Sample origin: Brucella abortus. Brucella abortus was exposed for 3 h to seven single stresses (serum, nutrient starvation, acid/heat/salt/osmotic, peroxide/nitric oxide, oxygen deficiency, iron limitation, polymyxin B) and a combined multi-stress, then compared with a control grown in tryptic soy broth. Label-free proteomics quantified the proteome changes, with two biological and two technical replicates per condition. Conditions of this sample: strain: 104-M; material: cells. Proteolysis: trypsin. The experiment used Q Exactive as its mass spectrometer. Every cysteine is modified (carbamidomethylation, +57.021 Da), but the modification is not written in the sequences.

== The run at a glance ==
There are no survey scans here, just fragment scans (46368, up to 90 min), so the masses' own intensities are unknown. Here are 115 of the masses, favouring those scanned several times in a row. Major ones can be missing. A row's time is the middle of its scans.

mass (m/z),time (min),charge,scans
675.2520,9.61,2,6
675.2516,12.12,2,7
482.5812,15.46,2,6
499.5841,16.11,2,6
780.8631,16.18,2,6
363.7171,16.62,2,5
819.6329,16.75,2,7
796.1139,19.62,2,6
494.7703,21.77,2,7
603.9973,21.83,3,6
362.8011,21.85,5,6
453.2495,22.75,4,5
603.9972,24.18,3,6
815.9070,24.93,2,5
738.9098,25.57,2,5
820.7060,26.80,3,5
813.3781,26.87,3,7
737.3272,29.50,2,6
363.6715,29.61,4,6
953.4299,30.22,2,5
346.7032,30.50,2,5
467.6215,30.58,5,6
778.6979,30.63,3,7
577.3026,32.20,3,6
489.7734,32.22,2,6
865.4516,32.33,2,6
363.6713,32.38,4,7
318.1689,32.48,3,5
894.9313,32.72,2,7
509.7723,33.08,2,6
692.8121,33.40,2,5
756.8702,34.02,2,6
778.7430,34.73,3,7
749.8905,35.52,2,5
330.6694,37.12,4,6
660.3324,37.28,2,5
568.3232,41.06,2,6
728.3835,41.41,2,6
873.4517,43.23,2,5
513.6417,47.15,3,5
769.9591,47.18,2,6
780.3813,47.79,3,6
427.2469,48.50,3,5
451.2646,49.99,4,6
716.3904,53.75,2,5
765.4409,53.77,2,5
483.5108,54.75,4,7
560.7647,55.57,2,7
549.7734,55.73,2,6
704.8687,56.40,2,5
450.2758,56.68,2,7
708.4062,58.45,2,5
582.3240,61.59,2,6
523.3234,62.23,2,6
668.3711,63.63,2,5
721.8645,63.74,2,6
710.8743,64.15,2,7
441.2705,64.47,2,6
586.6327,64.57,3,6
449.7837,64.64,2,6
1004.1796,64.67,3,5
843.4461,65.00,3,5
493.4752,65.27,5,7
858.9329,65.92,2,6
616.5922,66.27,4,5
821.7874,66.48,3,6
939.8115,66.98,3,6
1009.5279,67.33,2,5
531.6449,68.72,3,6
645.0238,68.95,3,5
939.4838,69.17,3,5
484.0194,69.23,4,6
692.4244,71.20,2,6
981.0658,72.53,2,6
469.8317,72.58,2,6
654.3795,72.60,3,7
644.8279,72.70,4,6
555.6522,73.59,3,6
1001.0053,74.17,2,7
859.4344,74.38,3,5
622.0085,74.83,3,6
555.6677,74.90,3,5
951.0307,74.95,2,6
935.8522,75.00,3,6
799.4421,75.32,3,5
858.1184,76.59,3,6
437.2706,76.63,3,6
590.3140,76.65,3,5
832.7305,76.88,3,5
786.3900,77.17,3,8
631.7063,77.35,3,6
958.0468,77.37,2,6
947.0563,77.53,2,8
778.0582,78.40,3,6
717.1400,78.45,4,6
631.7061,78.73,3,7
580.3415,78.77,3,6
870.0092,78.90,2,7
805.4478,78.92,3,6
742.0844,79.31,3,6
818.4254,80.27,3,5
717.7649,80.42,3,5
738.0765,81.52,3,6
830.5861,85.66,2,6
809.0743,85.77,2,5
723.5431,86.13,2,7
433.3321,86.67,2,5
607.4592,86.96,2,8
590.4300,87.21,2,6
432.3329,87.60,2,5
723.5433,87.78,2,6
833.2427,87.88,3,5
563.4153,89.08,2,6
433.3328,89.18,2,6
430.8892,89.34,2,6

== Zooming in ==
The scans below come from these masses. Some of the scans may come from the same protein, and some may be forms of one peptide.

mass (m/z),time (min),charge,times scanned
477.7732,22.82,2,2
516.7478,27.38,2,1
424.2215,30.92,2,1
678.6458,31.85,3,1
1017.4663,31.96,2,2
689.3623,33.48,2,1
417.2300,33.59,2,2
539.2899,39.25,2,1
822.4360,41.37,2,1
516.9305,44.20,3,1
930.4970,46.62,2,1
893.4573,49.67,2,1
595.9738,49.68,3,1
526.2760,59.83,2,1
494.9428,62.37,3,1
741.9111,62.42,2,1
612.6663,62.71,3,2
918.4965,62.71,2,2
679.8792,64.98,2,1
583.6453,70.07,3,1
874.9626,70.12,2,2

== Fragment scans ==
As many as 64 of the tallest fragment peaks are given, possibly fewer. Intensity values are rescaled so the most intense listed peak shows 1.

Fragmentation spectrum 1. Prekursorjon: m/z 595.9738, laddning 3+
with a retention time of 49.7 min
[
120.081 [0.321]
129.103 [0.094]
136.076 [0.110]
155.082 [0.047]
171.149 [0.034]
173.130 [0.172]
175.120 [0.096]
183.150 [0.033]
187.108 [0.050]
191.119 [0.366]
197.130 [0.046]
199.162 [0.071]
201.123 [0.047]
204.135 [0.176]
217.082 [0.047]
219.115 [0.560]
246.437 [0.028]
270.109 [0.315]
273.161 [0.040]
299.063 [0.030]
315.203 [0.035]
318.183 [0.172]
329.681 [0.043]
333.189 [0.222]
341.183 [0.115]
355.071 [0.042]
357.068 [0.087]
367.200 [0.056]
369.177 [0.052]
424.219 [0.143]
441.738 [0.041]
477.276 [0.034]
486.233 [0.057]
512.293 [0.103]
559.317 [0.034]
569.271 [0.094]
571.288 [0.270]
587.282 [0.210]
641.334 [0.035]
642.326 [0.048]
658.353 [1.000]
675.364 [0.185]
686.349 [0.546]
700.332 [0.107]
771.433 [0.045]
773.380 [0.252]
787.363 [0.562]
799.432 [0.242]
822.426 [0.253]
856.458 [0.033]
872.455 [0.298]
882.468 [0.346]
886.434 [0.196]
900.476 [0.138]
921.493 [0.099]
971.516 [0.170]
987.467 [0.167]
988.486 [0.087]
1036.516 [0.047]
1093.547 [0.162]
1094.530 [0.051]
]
Leading candidate: AREETVLTVSEFGYGK
Confidence: 99%
Source protein: DNA gyrase subunit A (gyrA, Q57D40)
Ion assignments:
204.135  y2
367.200  y3
424.219  y4
571.288  y5
700.332  y6
787.363  y7
886.434  y8
486.233  b4
587.282  b5
686.349  b6
799.432  b7
900.476  b8
129.103  y1-H2O
187.108  y2-NH3
642.326  y12-NH3^2+
569.271  b5-H2O
882.468  b8-H2O
441.738  b8-H2O^2+
658.353  a6
771.433  a7
173.130  internal TV-CO
201.123  internal TV
217.082  internal SE
120.081  immonium F
136.076  immonium Y

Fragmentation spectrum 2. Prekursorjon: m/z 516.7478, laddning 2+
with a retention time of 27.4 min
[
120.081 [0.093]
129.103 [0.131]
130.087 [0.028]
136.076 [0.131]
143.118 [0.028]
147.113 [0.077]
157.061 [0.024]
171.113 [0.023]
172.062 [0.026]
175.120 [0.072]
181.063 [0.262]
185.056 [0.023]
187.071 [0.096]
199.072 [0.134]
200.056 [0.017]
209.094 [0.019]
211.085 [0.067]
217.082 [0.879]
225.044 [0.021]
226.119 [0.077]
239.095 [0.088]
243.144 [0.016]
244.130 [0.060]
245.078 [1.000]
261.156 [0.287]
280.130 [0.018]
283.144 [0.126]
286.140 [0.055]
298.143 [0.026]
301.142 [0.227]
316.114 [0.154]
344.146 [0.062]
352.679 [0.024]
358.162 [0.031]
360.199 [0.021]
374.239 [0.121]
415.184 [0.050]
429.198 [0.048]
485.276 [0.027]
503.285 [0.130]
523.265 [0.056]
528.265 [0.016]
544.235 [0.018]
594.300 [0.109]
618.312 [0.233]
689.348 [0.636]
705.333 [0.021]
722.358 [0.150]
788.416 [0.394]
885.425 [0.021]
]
Leading candidate: DEVADELNK
Confidence: 99%
Source protein: DNA gyrase subunit A (gyrA, Q57D40)
Ion assignments:
147.113  y1
261.156  y2
374.239  y3
503.285  y4
618.312  y5
689.348  y6
788.416  y7
245.078  b2
344.146  b3
415.184  b4
129.103  y1-H2O
130.087  y1-NH3
243.144  y2-H2O
244.130  y2-NH3
485.276  y4-H2O
301.142  y5-NH3^2+
217.082  a2
143.118  internal VA-CO
171.113  internal VA
187.071  internal AD
286.140  internal VAD
316.114  internal ADE
358.162  internal DEL
429.198  internal ADEL

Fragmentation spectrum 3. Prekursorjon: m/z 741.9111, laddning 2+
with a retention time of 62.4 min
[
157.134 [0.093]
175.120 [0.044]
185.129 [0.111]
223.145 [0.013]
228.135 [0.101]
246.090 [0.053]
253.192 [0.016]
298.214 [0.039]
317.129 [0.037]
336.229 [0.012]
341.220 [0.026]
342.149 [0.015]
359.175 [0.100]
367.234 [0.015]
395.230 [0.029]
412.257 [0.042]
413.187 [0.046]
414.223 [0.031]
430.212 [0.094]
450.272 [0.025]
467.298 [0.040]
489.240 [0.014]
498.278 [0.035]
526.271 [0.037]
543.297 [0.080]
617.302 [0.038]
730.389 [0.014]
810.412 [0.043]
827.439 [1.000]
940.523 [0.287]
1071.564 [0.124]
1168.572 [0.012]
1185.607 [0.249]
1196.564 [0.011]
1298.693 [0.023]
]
Leading candidate: ALINMLPLQQGER
Confidence: 99%
Source protein: DNA gyrase subunit A (gyrA, Q57D40)
Ion assignments:
175.120  y1
489.240  y4
617.302  y5
730.389  y6
827.439  y7
414.223  y7^2+
940.523  y8
1071.564  y9
1185.607  y10
1298.693  y11
185.129  b2
298.214  b3
412.257  b4
543.297  b5
810.412  y7-NH3
1168.572  y10-NH3
395.230  b4-NH3
526.271  b5-NH3
157.134  a2
228.135  internal IN
246.090  internal NM
341.220  internal LIN
359.175  internal INM

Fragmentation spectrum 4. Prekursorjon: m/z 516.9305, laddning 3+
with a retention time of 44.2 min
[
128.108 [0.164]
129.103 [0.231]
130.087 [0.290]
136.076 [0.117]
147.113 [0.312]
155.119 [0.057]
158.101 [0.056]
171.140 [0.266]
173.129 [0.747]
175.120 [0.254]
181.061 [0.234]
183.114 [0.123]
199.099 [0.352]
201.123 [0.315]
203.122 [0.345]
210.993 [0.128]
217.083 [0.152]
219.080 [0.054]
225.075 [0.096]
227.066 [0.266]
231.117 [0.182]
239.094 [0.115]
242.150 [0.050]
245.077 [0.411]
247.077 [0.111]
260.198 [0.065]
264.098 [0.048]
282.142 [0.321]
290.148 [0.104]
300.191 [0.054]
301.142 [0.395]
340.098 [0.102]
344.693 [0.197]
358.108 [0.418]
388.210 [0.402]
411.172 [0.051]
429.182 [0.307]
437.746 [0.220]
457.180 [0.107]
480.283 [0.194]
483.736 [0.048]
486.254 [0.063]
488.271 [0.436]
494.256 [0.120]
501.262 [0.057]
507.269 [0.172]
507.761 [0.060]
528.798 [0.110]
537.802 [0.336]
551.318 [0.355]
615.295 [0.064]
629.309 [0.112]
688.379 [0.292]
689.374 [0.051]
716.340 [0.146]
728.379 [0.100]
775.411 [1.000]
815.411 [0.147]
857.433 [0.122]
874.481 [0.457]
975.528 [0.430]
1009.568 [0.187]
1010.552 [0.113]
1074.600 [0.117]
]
Leading candidate: EDMVVTVSHAGYIK
Confidence: 99%
Source protein: DNA gyrase subunit A (gyrA, Q57D40)
Ion assignments:
147.113  y1
260.198  y2
480.283  y4
551.318  y5
688.379  y6
344.693  y6^2+
775.411  y7
388.210  y7^2+
874.481  y8
437.746  y8^2+
975.528  y9
488.271  y9^2+
1074.600  y10
537.802  y10^2+
245.077  b2
129.103  y1-H2O
130.087  y1-NH3
528.798  y10-H2O^2+
227.066  b2-H2O
358.108  b3-H2O
457.180  b4-H2O
217.083  a2
173.129  internal VT-CO
183.114  internal VT-H2O
201.123  internal VT
203.122  internal MV-CO
219.080  internal DM-CO
231.117  internal MV
247.077  internal DM
300.191  internal VVT
136.076  immonium Y

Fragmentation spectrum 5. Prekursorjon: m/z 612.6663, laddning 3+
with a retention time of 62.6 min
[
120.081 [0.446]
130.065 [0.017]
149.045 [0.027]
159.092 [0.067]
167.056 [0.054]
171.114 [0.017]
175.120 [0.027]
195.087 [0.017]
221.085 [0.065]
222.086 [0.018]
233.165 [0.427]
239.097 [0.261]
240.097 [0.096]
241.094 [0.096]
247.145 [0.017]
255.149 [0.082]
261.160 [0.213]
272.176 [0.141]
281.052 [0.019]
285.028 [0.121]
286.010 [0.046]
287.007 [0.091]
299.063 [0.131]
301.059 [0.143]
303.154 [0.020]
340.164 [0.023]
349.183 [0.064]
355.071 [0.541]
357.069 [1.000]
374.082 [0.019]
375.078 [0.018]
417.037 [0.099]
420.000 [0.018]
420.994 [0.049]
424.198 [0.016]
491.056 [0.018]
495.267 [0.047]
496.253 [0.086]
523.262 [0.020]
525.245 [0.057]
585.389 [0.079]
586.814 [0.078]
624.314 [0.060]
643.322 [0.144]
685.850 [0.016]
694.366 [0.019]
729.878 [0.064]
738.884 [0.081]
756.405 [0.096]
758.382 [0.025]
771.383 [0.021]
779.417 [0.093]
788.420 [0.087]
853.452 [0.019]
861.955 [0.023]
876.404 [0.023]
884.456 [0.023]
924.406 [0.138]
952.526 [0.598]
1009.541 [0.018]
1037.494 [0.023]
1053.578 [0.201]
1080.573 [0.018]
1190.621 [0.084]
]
Leading candidate: LFVANTHTPVLFFSSR
Confidence: 99%
Source protein: DNA gyrase subunit A (gyrA, Q57D40)
Ion assignments:
175.120  y1
349.183  y3
496.253  y4
643.322  y5
756.405  y6
952.526  y8
1053.578  y9
1190.621  y10
738.884  y13^2+
788.420  y14^2+
861.955  y15^2+
261.160  b2
884.456  b8
1080.573  b10
586.814  y10-H2O^2+
694.366  y12-H2O^2+
729.878  y13-H2O^2+
779.417  b14-NH3^2+
233.165  a2
171.114  internal VA
247.145  internal FV
340.164  internal THT
424.198  internal ANTH
120.081  immonium F

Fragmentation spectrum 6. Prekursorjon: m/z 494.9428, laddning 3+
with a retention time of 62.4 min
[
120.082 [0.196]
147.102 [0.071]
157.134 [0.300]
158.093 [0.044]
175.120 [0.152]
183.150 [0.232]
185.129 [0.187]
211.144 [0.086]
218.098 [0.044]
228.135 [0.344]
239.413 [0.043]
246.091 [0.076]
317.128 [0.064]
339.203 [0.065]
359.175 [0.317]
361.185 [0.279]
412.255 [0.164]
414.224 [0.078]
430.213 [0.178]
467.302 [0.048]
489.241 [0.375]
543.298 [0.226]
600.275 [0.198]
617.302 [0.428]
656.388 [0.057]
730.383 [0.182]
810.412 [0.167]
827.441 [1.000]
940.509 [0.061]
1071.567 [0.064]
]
The same neutral mass as scan 3, at another charge and at about the same time. Shared peaks include that scan's b5, y1, y4, y5, y6, y7, y7^2+ and y9.
Leading candidate: ALINMLPLQQGER
Confidence: 99%
Source protein: DNA gyrase subunit A (gyrA, Q57D40)
Ion assignments:
175.120  y1
361.185  y3
489.241  y4
617.302  y5
730.383  y6
827.441  y7
414.224  y7^2+
1071.567  y9
185.129  b2
412.255  b4
543.298  b5
656.388  b6
158.093  y1-NH3
600.275  y5-NH3
810.412  y7-NH3
157.134  a2
183.150  internal LP-CO
211.144  internal LP
218.098  internal NM-CO
228.135  internal IN
246.091  internal NM
339.203  internal PLQ
359.175  internal INM

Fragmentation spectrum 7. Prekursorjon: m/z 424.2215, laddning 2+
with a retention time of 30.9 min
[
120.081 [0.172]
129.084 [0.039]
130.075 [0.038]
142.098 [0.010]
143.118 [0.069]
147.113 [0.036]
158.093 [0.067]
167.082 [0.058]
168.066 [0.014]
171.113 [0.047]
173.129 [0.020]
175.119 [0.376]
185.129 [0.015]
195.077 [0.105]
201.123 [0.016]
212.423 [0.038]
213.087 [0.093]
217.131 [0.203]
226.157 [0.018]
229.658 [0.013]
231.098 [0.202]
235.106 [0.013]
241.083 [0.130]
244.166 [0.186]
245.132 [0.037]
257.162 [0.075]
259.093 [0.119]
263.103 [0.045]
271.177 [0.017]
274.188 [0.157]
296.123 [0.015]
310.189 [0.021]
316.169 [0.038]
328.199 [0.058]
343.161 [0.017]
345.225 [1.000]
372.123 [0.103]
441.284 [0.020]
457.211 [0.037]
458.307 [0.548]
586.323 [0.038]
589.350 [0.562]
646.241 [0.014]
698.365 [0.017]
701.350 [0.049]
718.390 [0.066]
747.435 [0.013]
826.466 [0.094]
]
Leading candidate: EEMIAVR
Confidence: 99%
Source protein: DNA gyrase subunit A (gyrA, Q57D40)
Ion assignments:
175.119  y1
274.188  y2
345.225  y3
458.307  y4
229.658  y4^2+
589.350  y5
718.390  y6
259.093  b2
158.093  y1-NH3
257.162  y2-NH3
328.199  y3-NH3
441.284  y4-NH3
241.083  b2-H2O
372.123  b3-H2O
231.098  a2
143.118  internal AV-CO
171.113  internal AV
185.129  internal IA
245.132  internal MI
316.169  internal MIA

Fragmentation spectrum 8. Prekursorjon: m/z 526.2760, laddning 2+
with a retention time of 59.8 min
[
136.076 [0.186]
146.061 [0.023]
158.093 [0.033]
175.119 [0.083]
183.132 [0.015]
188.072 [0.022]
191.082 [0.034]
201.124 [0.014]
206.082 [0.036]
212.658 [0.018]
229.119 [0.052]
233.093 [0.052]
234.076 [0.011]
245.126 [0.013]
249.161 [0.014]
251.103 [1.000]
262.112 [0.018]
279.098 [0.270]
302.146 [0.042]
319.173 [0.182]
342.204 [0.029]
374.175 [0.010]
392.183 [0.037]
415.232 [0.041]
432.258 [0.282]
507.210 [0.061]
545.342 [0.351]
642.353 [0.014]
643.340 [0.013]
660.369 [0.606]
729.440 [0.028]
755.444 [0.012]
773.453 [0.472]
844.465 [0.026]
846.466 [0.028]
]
Leading candidate: DYLDILGSR
Confidence: 99%
Source protein: DNA gyrase subunit A (gyrA, Q57D40)
Ion assignments:
175.119  y1
319.173  y3
432.258  y4
545.342  y5
660.369  y6
773.453  y7
279.098  b2
392.183  b3
507.210  b4
158.093  y1-NH3
245.126  y2-NH3
302.146  y3-NH3
415.232  y4-NH3
642.353  y6-H2O
643.340  y6-NH3
755.444  y7-H2O
374.175  b3-H2O
251.103  a2
201.124  internal LD-CO
229.119  internal LD
342.204  internal LDI
136.076  immonium Y

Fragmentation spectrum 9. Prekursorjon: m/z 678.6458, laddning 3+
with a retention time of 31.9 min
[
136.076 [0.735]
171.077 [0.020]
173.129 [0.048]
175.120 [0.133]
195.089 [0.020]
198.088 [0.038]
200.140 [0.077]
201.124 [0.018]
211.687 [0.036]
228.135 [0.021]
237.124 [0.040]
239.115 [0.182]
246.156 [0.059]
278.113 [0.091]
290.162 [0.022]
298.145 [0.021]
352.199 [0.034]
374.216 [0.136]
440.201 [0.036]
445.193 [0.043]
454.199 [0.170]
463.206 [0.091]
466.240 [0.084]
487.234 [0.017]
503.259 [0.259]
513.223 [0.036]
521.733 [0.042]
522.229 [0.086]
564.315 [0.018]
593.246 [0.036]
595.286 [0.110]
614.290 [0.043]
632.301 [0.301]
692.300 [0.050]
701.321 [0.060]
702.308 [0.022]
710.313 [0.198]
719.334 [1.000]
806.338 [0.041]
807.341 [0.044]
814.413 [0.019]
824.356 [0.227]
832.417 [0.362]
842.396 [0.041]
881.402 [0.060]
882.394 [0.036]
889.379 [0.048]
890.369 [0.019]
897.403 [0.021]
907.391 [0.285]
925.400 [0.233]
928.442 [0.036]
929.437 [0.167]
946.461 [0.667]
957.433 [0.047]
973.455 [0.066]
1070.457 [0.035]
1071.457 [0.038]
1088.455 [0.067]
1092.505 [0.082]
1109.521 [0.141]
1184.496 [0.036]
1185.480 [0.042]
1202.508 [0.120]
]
Leading candidate: HTLNEDNTYNLSEEQAR
Confidence: 99%
Source protein: DNA gyrase subunit A (gyrA, Q57D40)
Ion assignments:
175.120  y1
246.156  y2
374.216  y3
503.259  y4
632.301  y5
719.334  y6
832.417  y7
946.461  y8
1109.521  y9
239.115  b2
352.199  b3
466.240  b4
595.286  b5
298.145  b5^2+
710.313  b6
824.356  b7
925.400  b8
463.206  b8^2+
1088.455  b9
1202.508  b10
614.290  y5-H2O
701.321  y6-H2O
702.308  y6-NH3
814.413  y7-H2O
928.442  y8-H2O
929.437  y8-NH3
1092.505  y9-NH3
692.300  b6-H2O
806.338  b7-H2O
907.391  b8-H2O
454.199  b8-H2O^2+
1070.457  b9-H2O
1184.496  b10-H2O
1185.480  b10-NH3
593.246  b10-NH3^2+
897.403  a8
173.129  internal LS-CO
200.140  internal LN-CO
201.124  internal LS
228.135  internal LN
278.113  internal YN
136.076  immonium Y
1071.457  b9-H2O isotope

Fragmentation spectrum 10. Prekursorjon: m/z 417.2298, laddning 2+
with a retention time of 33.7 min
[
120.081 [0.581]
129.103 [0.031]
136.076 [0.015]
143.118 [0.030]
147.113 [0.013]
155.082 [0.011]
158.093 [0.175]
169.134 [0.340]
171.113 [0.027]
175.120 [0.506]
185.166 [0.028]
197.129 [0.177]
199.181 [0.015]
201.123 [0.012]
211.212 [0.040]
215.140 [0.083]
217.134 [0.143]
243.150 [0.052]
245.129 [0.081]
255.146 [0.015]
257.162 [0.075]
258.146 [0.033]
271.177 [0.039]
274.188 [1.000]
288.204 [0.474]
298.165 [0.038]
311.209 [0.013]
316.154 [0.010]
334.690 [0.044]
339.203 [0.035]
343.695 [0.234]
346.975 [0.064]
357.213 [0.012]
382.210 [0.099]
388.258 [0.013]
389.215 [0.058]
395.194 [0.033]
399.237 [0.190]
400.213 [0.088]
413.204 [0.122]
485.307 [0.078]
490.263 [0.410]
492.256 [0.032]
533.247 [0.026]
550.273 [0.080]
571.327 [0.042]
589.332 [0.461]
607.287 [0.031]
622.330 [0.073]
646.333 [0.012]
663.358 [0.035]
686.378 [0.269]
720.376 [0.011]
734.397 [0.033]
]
Leading candidate: FPVTDVR
Confidence: 99%
Source protein: DNA gyrase subunit A (gyrA, Q57D40)
Ion assignments:
175.120  y1
274.188  y2
389.215  y3
490.263  y4
589.332  y5
686.378  y6
343.695  y6^2+
245.129  b2
158.093  y1-NH3
257.162  y2-NH3
334.690  y6-H2O^2+
217.134  a2
169.134  internal PV-CO
197.129  internal PV
201.123  internal VT
316.154  internal VTD
413.204  internal PVTD
120.081  immonium F

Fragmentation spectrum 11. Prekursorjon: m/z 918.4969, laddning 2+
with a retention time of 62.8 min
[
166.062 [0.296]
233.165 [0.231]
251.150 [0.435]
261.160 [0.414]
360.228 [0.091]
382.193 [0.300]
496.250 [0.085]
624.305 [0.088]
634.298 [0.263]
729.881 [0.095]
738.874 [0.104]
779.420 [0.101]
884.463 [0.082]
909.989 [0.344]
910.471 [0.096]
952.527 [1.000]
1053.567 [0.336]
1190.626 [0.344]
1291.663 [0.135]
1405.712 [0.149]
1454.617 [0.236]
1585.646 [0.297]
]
Same neutral mass as scan 5, in a different charge state and at about the same time. Shared peaks include that scan's b2, b8, y4, y8, y9, y10 and y13^2+.
Leading candidate: LFVANTHTPVLFFSSR
Confidence: 99%
Source protein: DNA gyrase subunit A (gyrA, Q57D40)
Ion assignments:
496.250  y4
952.527  y8
1053.567  y9
1190.626  y10
1291.663  y11
1405.712  y12
738.874  y13^2+
261.160  b2
360.228  b3
884.463  b8
729.881  y13-H2O^2+
779.420  b14-NH3^2+
233.165  a2
909.989  parent-NH3^2+

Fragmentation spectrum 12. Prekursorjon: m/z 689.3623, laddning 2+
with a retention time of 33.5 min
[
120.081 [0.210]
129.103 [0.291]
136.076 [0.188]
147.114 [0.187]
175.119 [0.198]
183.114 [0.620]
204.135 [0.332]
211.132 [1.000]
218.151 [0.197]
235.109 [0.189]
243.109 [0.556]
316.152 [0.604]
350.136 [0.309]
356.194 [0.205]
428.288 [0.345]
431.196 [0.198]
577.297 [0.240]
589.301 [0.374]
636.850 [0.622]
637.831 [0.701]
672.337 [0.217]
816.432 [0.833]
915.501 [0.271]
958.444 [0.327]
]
Leading candidate: LSDFVQVNRN[+0.9840]GK
Confidence: 90%
Source protein: DNA gyrase subunit A (gyrA, Q57D40)
Ion assignments:
147.114  y1
204.135  y2
589.301  y5
816.432  y7
915.501  y8
316.152  b3
129.103  y1-H2O
183.114  b2-H2O
672.337  b6-H2O
350.136  internal SDF
120.081  immonium F

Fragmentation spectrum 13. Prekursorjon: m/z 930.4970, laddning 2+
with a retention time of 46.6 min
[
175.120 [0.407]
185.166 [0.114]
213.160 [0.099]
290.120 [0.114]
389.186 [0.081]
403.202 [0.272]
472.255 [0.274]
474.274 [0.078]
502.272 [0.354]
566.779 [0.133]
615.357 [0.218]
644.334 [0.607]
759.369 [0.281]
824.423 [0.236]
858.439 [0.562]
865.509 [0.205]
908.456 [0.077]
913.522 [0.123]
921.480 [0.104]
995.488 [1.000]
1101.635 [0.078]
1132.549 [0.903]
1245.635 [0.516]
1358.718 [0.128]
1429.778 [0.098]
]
Leading candidate: VISMAILHHVDATPAER
Confidence: 99%
Source protein: DNA gyrase subunit A (gyrA, Q57D40)
Ion assignments:
175.120  y1
472.255  y4
644.334  y6
759.369  y7
858.439  y8
995.488  y9
1132.549  y10
566.779  y10^2+
1245.635  y11
1358.718  y12
1429.778  y13
824.423  y15^2+
213.160  b2
502.272  b5
615.357  b6
865.509  b8
1101.635  b10
185.166  a2
474.274  a5
921.480  parent-H2O^2+
290.120  internal SMA
403.202  internal ISMA

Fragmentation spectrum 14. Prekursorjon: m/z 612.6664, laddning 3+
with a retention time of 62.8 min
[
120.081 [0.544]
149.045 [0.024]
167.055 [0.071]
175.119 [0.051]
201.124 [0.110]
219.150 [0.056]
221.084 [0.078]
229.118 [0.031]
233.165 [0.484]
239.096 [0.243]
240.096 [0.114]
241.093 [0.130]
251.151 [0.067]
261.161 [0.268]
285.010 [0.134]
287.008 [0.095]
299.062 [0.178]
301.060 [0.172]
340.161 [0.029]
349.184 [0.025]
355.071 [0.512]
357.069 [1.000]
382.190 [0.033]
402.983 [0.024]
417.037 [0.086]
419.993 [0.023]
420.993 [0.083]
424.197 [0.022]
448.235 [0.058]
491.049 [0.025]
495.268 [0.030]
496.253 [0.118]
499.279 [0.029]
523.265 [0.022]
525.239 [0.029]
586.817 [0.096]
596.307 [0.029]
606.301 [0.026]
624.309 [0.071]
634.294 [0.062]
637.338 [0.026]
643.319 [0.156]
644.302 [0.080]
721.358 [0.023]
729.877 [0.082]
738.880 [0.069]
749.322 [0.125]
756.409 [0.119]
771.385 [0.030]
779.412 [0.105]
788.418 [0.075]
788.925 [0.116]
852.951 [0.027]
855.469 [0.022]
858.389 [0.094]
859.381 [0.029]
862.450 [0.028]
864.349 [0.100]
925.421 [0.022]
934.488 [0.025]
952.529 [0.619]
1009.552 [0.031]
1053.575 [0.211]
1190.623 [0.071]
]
Same precursor as scan 5 and at about the same time. Recurring here: scan 5's y4, y5, y6, y8, y9, y10, y13^2+ and y14^2+.
Leading candidate: LFVANTHTPVLFFSSR
Confidence: 99%
Source protein: DNA gyrase subunit A (gyrA, Q57D40)
Ion assignments:
175.119  y1
349.184  y3
496.253  y4
643.319  y5
756.409  y6
855.469  y7
952.529  y8
1053.575  y9
1190.623  y10
738.880  y13^2+
788.418  y14^2+
261.161  b2
586.817  y10-H2O^2+
637.338  y11-H2O^2+
729.877  y13-H2O^2+
852.951  y15-H2O^2+
779.412  b14-NH3^2+
233.165  a2
340.161  internal THT
424.197  internal ANTH
120.081  immonium F
788.925  y14^2+ isotope

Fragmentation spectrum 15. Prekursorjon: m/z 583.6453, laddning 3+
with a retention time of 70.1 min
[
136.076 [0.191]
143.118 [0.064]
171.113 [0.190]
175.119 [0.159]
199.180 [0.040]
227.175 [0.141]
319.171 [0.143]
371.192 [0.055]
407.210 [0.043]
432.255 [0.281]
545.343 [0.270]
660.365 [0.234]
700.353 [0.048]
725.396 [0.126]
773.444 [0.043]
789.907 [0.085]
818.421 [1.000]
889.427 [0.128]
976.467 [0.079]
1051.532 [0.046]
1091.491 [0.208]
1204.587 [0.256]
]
Compared with scan 8, the neutral mass is about 697.38 Da heavier. Shared peaks include scan 8's y1, y3, y4, y5, y6 and y7. Moved by the same mass: scan 8's b2 to 976.467 (b8 here), b4 to 1204.587 (b10 here).
Leading candidate: IGEEIRDYLDILGSR
Confidence: 99%
Source protein: DNA gyrase subunit A (gyrA, Q57D40)
Ion assignments:
175.119  y1
319.171  y3
432.255  y4
545.343  y5
660.365  y6
773.444  y7
1051.532  y9
725.396  y12^2+
789.907  y13^2+
818.421  y14^2+
171.113  b2
407.210  b7^2+
976.467  b8
1204.587  b10
143.118  a2
199.180  internal IL-CO
227.175  internal IL
136.076  immonium Y

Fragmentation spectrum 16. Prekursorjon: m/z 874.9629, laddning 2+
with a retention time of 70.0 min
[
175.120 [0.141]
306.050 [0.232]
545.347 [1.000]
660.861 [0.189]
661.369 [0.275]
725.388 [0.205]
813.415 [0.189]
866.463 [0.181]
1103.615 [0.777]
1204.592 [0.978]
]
The same neutral mass as scan 15, in a different charge state and at about the same time. The peaks in common include that scan's b10, y1, y5 and y12^2+.
Leading candidate: IGEEIRDYLDILGSR
Confidence: 90%
Source protein: DNA gyrase subunit A (gyrA, Q57D40)
Ion assignments:
175.120  y1
545.347  y5
660.861  y11^2+
725.388  y12^2+
813.415  b7
1204.592  b10
866.463  parent-NH3^2+
661.369  y11^2+ isotope

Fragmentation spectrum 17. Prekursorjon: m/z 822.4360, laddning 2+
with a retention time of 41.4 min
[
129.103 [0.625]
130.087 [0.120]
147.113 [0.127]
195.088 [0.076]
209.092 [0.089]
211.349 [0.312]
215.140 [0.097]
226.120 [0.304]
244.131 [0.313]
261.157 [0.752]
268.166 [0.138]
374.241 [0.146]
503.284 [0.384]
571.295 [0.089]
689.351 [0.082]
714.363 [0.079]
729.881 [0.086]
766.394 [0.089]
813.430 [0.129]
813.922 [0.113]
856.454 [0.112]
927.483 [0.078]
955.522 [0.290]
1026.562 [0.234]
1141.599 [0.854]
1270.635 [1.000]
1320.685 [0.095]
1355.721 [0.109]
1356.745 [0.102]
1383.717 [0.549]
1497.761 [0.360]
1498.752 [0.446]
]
Relative to scan 2, this peptide measures about 611.38 Da heavier. Recurring here: that scan's y1, y2, y3, y4 and y6. Moved by the same mass: scan 2's b2 to 856.454 (b8 here), b3 to 955.522 (b9 here), b4 to 1026.562 (b10 here).
Leading candidate: LTALGRDEVADELNK
Confidence: 99%
Source protein: DNA gyrase subunit A (gyrA, Q57D40)
Ion assignments:
147.113  y1
261.157  y2
374.241  y3
503.284  y4
689.351  y6
215.140  b2
856.454  b8
955.522  b9
1026.562  b10
1141.599  b11
571.295  b11^2+
1270.635  b12
1383.717  b13
1497.761  b14
129.103  y1-H2O
130.087  y1-NH3
244.131  y2-NH3
268.166  b3-H2O
1355.721  a13
813.430  parent-H2O^2+
813.922  parent-NH3^2+

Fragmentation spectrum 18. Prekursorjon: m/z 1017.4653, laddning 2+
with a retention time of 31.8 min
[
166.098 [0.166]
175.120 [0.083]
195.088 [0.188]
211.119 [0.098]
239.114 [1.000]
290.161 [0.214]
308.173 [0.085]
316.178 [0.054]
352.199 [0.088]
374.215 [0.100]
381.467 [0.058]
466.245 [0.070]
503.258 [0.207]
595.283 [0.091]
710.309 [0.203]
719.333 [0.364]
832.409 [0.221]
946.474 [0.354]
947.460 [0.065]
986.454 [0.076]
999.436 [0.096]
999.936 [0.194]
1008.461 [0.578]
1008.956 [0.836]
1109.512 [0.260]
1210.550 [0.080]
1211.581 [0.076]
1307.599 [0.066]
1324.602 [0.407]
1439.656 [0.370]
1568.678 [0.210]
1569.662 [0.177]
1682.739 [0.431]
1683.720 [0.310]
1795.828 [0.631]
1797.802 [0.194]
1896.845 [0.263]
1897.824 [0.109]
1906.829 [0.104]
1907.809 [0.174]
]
Same neutral mass as scan 9, at another charge and at about the same time. The peaks in common include scan 9's b6, y1, y3, y4, y6, y7, y8 and y9.
Leading candidate: HTLNEDNTYNLSEEQAR
Confidence: 99%
Source protein: DNA gyrase subunit A (gyrA, Q57D40)
Ion assignments:
175.120  y1
374.215  y3
503.258  y4
719.333  y6
832.409  y7
946.474  y8
1109.512  y9
1210.550  y10
1324.602  y11
1439.656  y12
1568.678  y13
1682.739  y14
1795.828  y15
1896.845  y16
239.114  b2
352.199  b3
466.245  b4
595.283  b5
710.309  b6
1307.599  y11-NH3
211.119  a2
1008.461  parent-H2O^2+
1008.956  parent-NH3^2+

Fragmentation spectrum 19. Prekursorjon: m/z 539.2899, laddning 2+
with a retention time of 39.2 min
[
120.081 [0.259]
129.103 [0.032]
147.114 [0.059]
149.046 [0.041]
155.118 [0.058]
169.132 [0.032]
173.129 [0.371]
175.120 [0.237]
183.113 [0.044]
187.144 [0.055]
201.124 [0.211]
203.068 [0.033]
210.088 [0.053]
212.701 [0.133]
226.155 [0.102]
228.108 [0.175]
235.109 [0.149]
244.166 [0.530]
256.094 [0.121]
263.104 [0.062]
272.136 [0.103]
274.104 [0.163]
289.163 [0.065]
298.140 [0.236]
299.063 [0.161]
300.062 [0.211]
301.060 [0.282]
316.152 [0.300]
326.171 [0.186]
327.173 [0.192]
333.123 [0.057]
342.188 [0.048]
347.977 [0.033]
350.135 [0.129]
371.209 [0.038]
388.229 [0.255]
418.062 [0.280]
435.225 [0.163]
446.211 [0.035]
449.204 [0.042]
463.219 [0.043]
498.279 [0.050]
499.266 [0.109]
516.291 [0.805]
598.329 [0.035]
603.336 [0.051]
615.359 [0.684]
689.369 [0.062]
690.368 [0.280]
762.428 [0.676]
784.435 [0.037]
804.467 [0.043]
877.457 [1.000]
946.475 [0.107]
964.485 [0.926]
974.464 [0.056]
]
Compared with scan 12, the neutral mass is about 300.14 Da lighter. Recurring here: that scan's b3. Shifted by that mass: scan 12's y5 to 289.163 (y2 here), y7 to 516.291 (y4 here), y8 to 615.359 (y5 here).
Leading candidate: LSDFVQVNR
Confidence: 99%
Source protein: DNA gyrase subunit A (gyrA, Q57D40)
Ion assignments:
175.120  y1
289.163  y2
388.229  y3
516.291  y4
615.359  y5
762.428  y6
877.457  y7
964.485  y8
201.124  b2
316.152  b3
463.219  b4
272.136  y2-NH3
371.209  y3-NH3
498.279  y4-H2O
499.266  y4-NH3
598.329  y5-NH3
946.475  y8-H2O
183.113  b2-H2O
298.140  b3-H2O
173.129  a2
435.225  a4
203.068  internal SD
235.109  internal DF-CO
263.104  internal DF
350.135  internal SDF
449.204  internal SDFV
120.081  immonium F

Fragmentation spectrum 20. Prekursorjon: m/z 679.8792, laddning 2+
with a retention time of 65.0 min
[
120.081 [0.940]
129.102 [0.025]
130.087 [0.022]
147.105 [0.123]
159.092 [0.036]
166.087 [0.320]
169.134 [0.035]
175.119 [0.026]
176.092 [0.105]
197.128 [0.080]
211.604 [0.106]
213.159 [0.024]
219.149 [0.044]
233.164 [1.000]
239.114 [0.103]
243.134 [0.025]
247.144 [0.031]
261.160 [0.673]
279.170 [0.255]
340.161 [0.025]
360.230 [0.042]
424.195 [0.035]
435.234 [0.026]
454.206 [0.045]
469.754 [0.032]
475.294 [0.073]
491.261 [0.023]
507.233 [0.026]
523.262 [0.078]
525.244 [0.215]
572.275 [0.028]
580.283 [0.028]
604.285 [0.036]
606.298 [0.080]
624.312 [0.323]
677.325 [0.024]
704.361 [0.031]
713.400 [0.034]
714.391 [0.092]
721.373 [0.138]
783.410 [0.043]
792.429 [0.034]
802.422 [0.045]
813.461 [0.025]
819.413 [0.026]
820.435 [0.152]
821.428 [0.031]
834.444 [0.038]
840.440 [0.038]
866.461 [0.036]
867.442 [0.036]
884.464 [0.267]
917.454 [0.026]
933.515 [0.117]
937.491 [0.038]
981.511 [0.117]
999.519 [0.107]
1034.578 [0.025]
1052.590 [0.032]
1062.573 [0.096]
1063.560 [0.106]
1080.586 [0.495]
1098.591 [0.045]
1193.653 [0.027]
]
Relative to scan 5, this peptide measures about 477.23 Da lighter. Shared peaks include scan 5's b2, b8 and b10. Moved by the same mass: scan 5's y5 to 166.087 (y1 here), y6 to 279.170 (y2 here), y8 to 475.294 (y4 here), y10 to 713.400 (y6 here).
Leading candidate: LFVANTHTPVLF
Confidence: 99%
Source protein: DNA gyrase subunit A (gyrA, Q57D40)
Ion assignments:
166.087  y1
279.170  y2
475.294  y4
713.400  y6
999.519  y9
1098.591  y10
261.160  b2
360.230  b3
783.410  b7
884.464  b8
981.511  b9
491.261  b9^2+
1080.586  b10
1193.653  b11
866.461  b8-H2O
867.442  b8-NH3
1062.573  b10-H2O
1063.560  b10-NH3
233.164  a2
1052.590  a10
169.134  internal PV-CO
197.128  internal PV
213.159  internal VL
219.149  internal FV-CO
239.114  internal TH
247.144  internal FV
340.161  internal THT
424.195  internal ANTH
435.234  internal HTPV
454.206  internal NTHT
120.081  immonium F

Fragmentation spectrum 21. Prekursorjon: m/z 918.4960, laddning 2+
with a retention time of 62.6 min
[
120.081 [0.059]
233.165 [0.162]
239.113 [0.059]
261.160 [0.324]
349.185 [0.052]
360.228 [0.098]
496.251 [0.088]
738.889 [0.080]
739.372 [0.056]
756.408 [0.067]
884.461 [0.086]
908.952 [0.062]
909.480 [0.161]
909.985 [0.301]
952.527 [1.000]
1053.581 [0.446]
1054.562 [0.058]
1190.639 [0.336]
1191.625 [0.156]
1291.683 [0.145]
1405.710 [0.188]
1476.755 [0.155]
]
Same neutral mass as scan 14, at another charge and at about the same time. The peaks in common include scan 14's b2, y3, y4, y6, y8, y9, y10 and y13^2+.
Leading candidate: LFVANTHTPVLFFSSR
Confidence: 99%
Source protein: DNA gyrase subunit A (gyrA, Q57D40)
Ion assignments:
349.185  y3
496.251  y4
756.408  y6
952.527  y8
1053.581  y9
1190.639  y10
1291.683  y11
1405.710  y12
1476.755  y13
738.889  y13^2+
261.160  b2
360.228  b3
884.461  b8
739.372  y6-NH3
233.165  a2
909.480  parent-H2O^2+
909.985  parent-NH3^2+
239.113  internal TH
120.081  immonium F

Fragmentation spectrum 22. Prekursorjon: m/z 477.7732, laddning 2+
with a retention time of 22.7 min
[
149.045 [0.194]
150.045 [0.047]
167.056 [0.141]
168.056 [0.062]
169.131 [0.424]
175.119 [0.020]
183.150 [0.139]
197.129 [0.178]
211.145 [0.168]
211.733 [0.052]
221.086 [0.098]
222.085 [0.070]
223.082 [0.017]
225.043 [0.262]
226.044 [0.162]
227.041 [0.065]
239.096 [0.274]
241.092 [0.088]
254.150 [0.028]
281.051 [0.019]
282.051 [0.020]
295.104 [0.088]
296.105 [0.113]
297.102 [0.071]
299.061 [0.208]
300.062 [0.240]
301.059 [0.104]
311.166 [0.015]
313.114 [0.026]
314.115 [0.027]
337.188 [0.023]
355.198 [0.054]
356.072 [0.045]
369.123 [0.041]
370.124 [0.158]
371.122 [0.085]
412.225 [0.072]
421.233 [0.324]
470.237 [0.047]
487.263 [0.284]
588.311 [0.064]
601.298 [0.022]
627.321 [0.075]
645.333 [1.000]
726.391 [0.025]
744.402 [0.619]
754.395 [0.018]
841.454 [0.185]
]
Leading candidate: LPVGTPQSR
Confidence: 99%
Source protein: DNA gyrase subunit A (gyrA, Q57D40)
Ion assignments:
175.119  y1
487.263  y4
588.311  y5
645.333  y6
744.402  y7
841.454  y8
421.233  y8^2+
211.145  b2
470.237  y4-NH3
627.321  y6-H2O
726.391  y7-H2O
412.225  y8-H2O^2+
183.150  a2
197.129  internal PV
254.150  internal PVG
355.198  internal PVGT

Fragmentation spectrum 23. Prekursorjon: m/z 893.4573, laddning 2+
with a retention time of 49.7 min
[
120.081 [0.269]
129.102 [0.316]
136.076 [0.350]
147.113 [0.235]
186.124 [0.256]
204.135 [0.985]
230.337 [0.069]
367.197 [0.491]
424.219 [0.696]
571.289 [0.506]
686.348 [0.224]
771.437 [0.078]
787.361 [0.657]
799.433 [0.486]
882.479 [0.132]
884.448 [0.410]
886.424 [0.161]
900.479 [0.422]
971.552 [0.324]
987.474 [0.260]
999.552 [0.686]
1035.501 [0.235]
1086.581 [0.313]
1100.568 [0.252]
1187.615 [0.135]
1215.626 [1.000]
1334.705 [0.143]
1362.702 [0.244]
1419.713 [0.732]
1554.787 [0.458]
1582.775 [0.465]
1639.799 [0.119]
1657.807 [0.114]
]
Same neutral mass as scan 1, at another charge and at about the same time. Recurring here: scan 1's b7, b8, y2, y3, y4, y5, y7 and y8.
Leading candidate: AREETVLTVSEFGYGK
Confidence: 99%
Source protein: DNA gyrase subunit A (gyrA, Q57D40)
Ion assignments:
147.113  y1
204.135  y2
367.197  y3
424.219  y4
571.289  y5
787.361  y7
886.424  y8
987.474  y9
1100.568  y10
686.348  b6
799.433  b7
900.479  b8
999.552  b9
1086.581  b10
1215.626  b11
1362.702  b12
1419.713  b13
1582.775  b14
1639.799  b15
129.102  y1-H2O
186.124  y2-H2O
882.479  b8-H2O
771.437  a7
971.552  a9
1334.705  a12
1554.787  a14
884.448  parent-H2O^2+
120.081  immonium F
136.076  immonium Y

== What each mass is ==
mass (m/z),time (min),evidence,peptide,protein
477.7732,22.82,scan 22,LPVGTPQSR,gyrA
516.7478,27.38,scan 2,DEVADELNK,gyrA
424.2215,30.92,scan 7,EEMIAVR,gyrA
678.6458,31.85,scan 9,HTLNEDNTYNLSEEQAR,gyrA
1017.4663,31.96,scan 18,HTLNEDNTYNLSEEQAR,gyrA
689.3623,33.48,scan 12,LSDFVQVNRN[+0.9840]GK,gyrA
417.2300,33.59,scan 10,FPVTDVR,gyrA
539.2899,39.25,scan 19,LSDFVQVNR,gyrA
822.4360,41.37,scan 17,LTALGRDEVADELNK,gyrA
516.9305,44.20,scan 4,EDMVVTVSHAGYIK,gyrA
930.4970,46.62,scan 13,VISMAILHHVDATPAER,gyrA
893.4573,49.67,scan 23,AREETVLTVSEFGYGK,gyrA
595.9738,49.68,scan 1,AREETVLTVSEFGYGK,gyrA
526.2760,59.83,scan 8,DYLDILGSR,gyrA
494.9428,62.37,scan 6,ALINMLPLQQGER,gyrA
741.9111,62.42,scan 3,ALINMLPLQQGER,gyrA
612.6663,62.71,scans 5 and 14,LFVANTHTPVLFFSSR,gyrA
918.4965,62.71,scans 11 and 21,LFVANTHTPVLFFSSR,gyrA
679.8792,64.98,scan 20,LFVANTHTPVLF,gyrA
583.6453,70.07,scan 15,IGEEIRDYLDILGSR,gyrA
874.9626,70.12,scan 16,IGEEIRDYLDILGSR,gyrA

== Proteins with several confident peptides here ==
- Scans 1, 2, 3, 4, 5, 6, 7, 8, 9, 10, 11, 12, 13, 14, 15, 16, 17, 18, 19, 20, 21, 22 and 23: 16 peptides of DNA gyrase subunit A (gyrA, Q57D40). These scans cover residues 435-451, 461-490, 499-505, 532-545, 576-591, 602-610, 613-625, 658-669, 705-711, 732-748 and 793-808 of its 922 residues.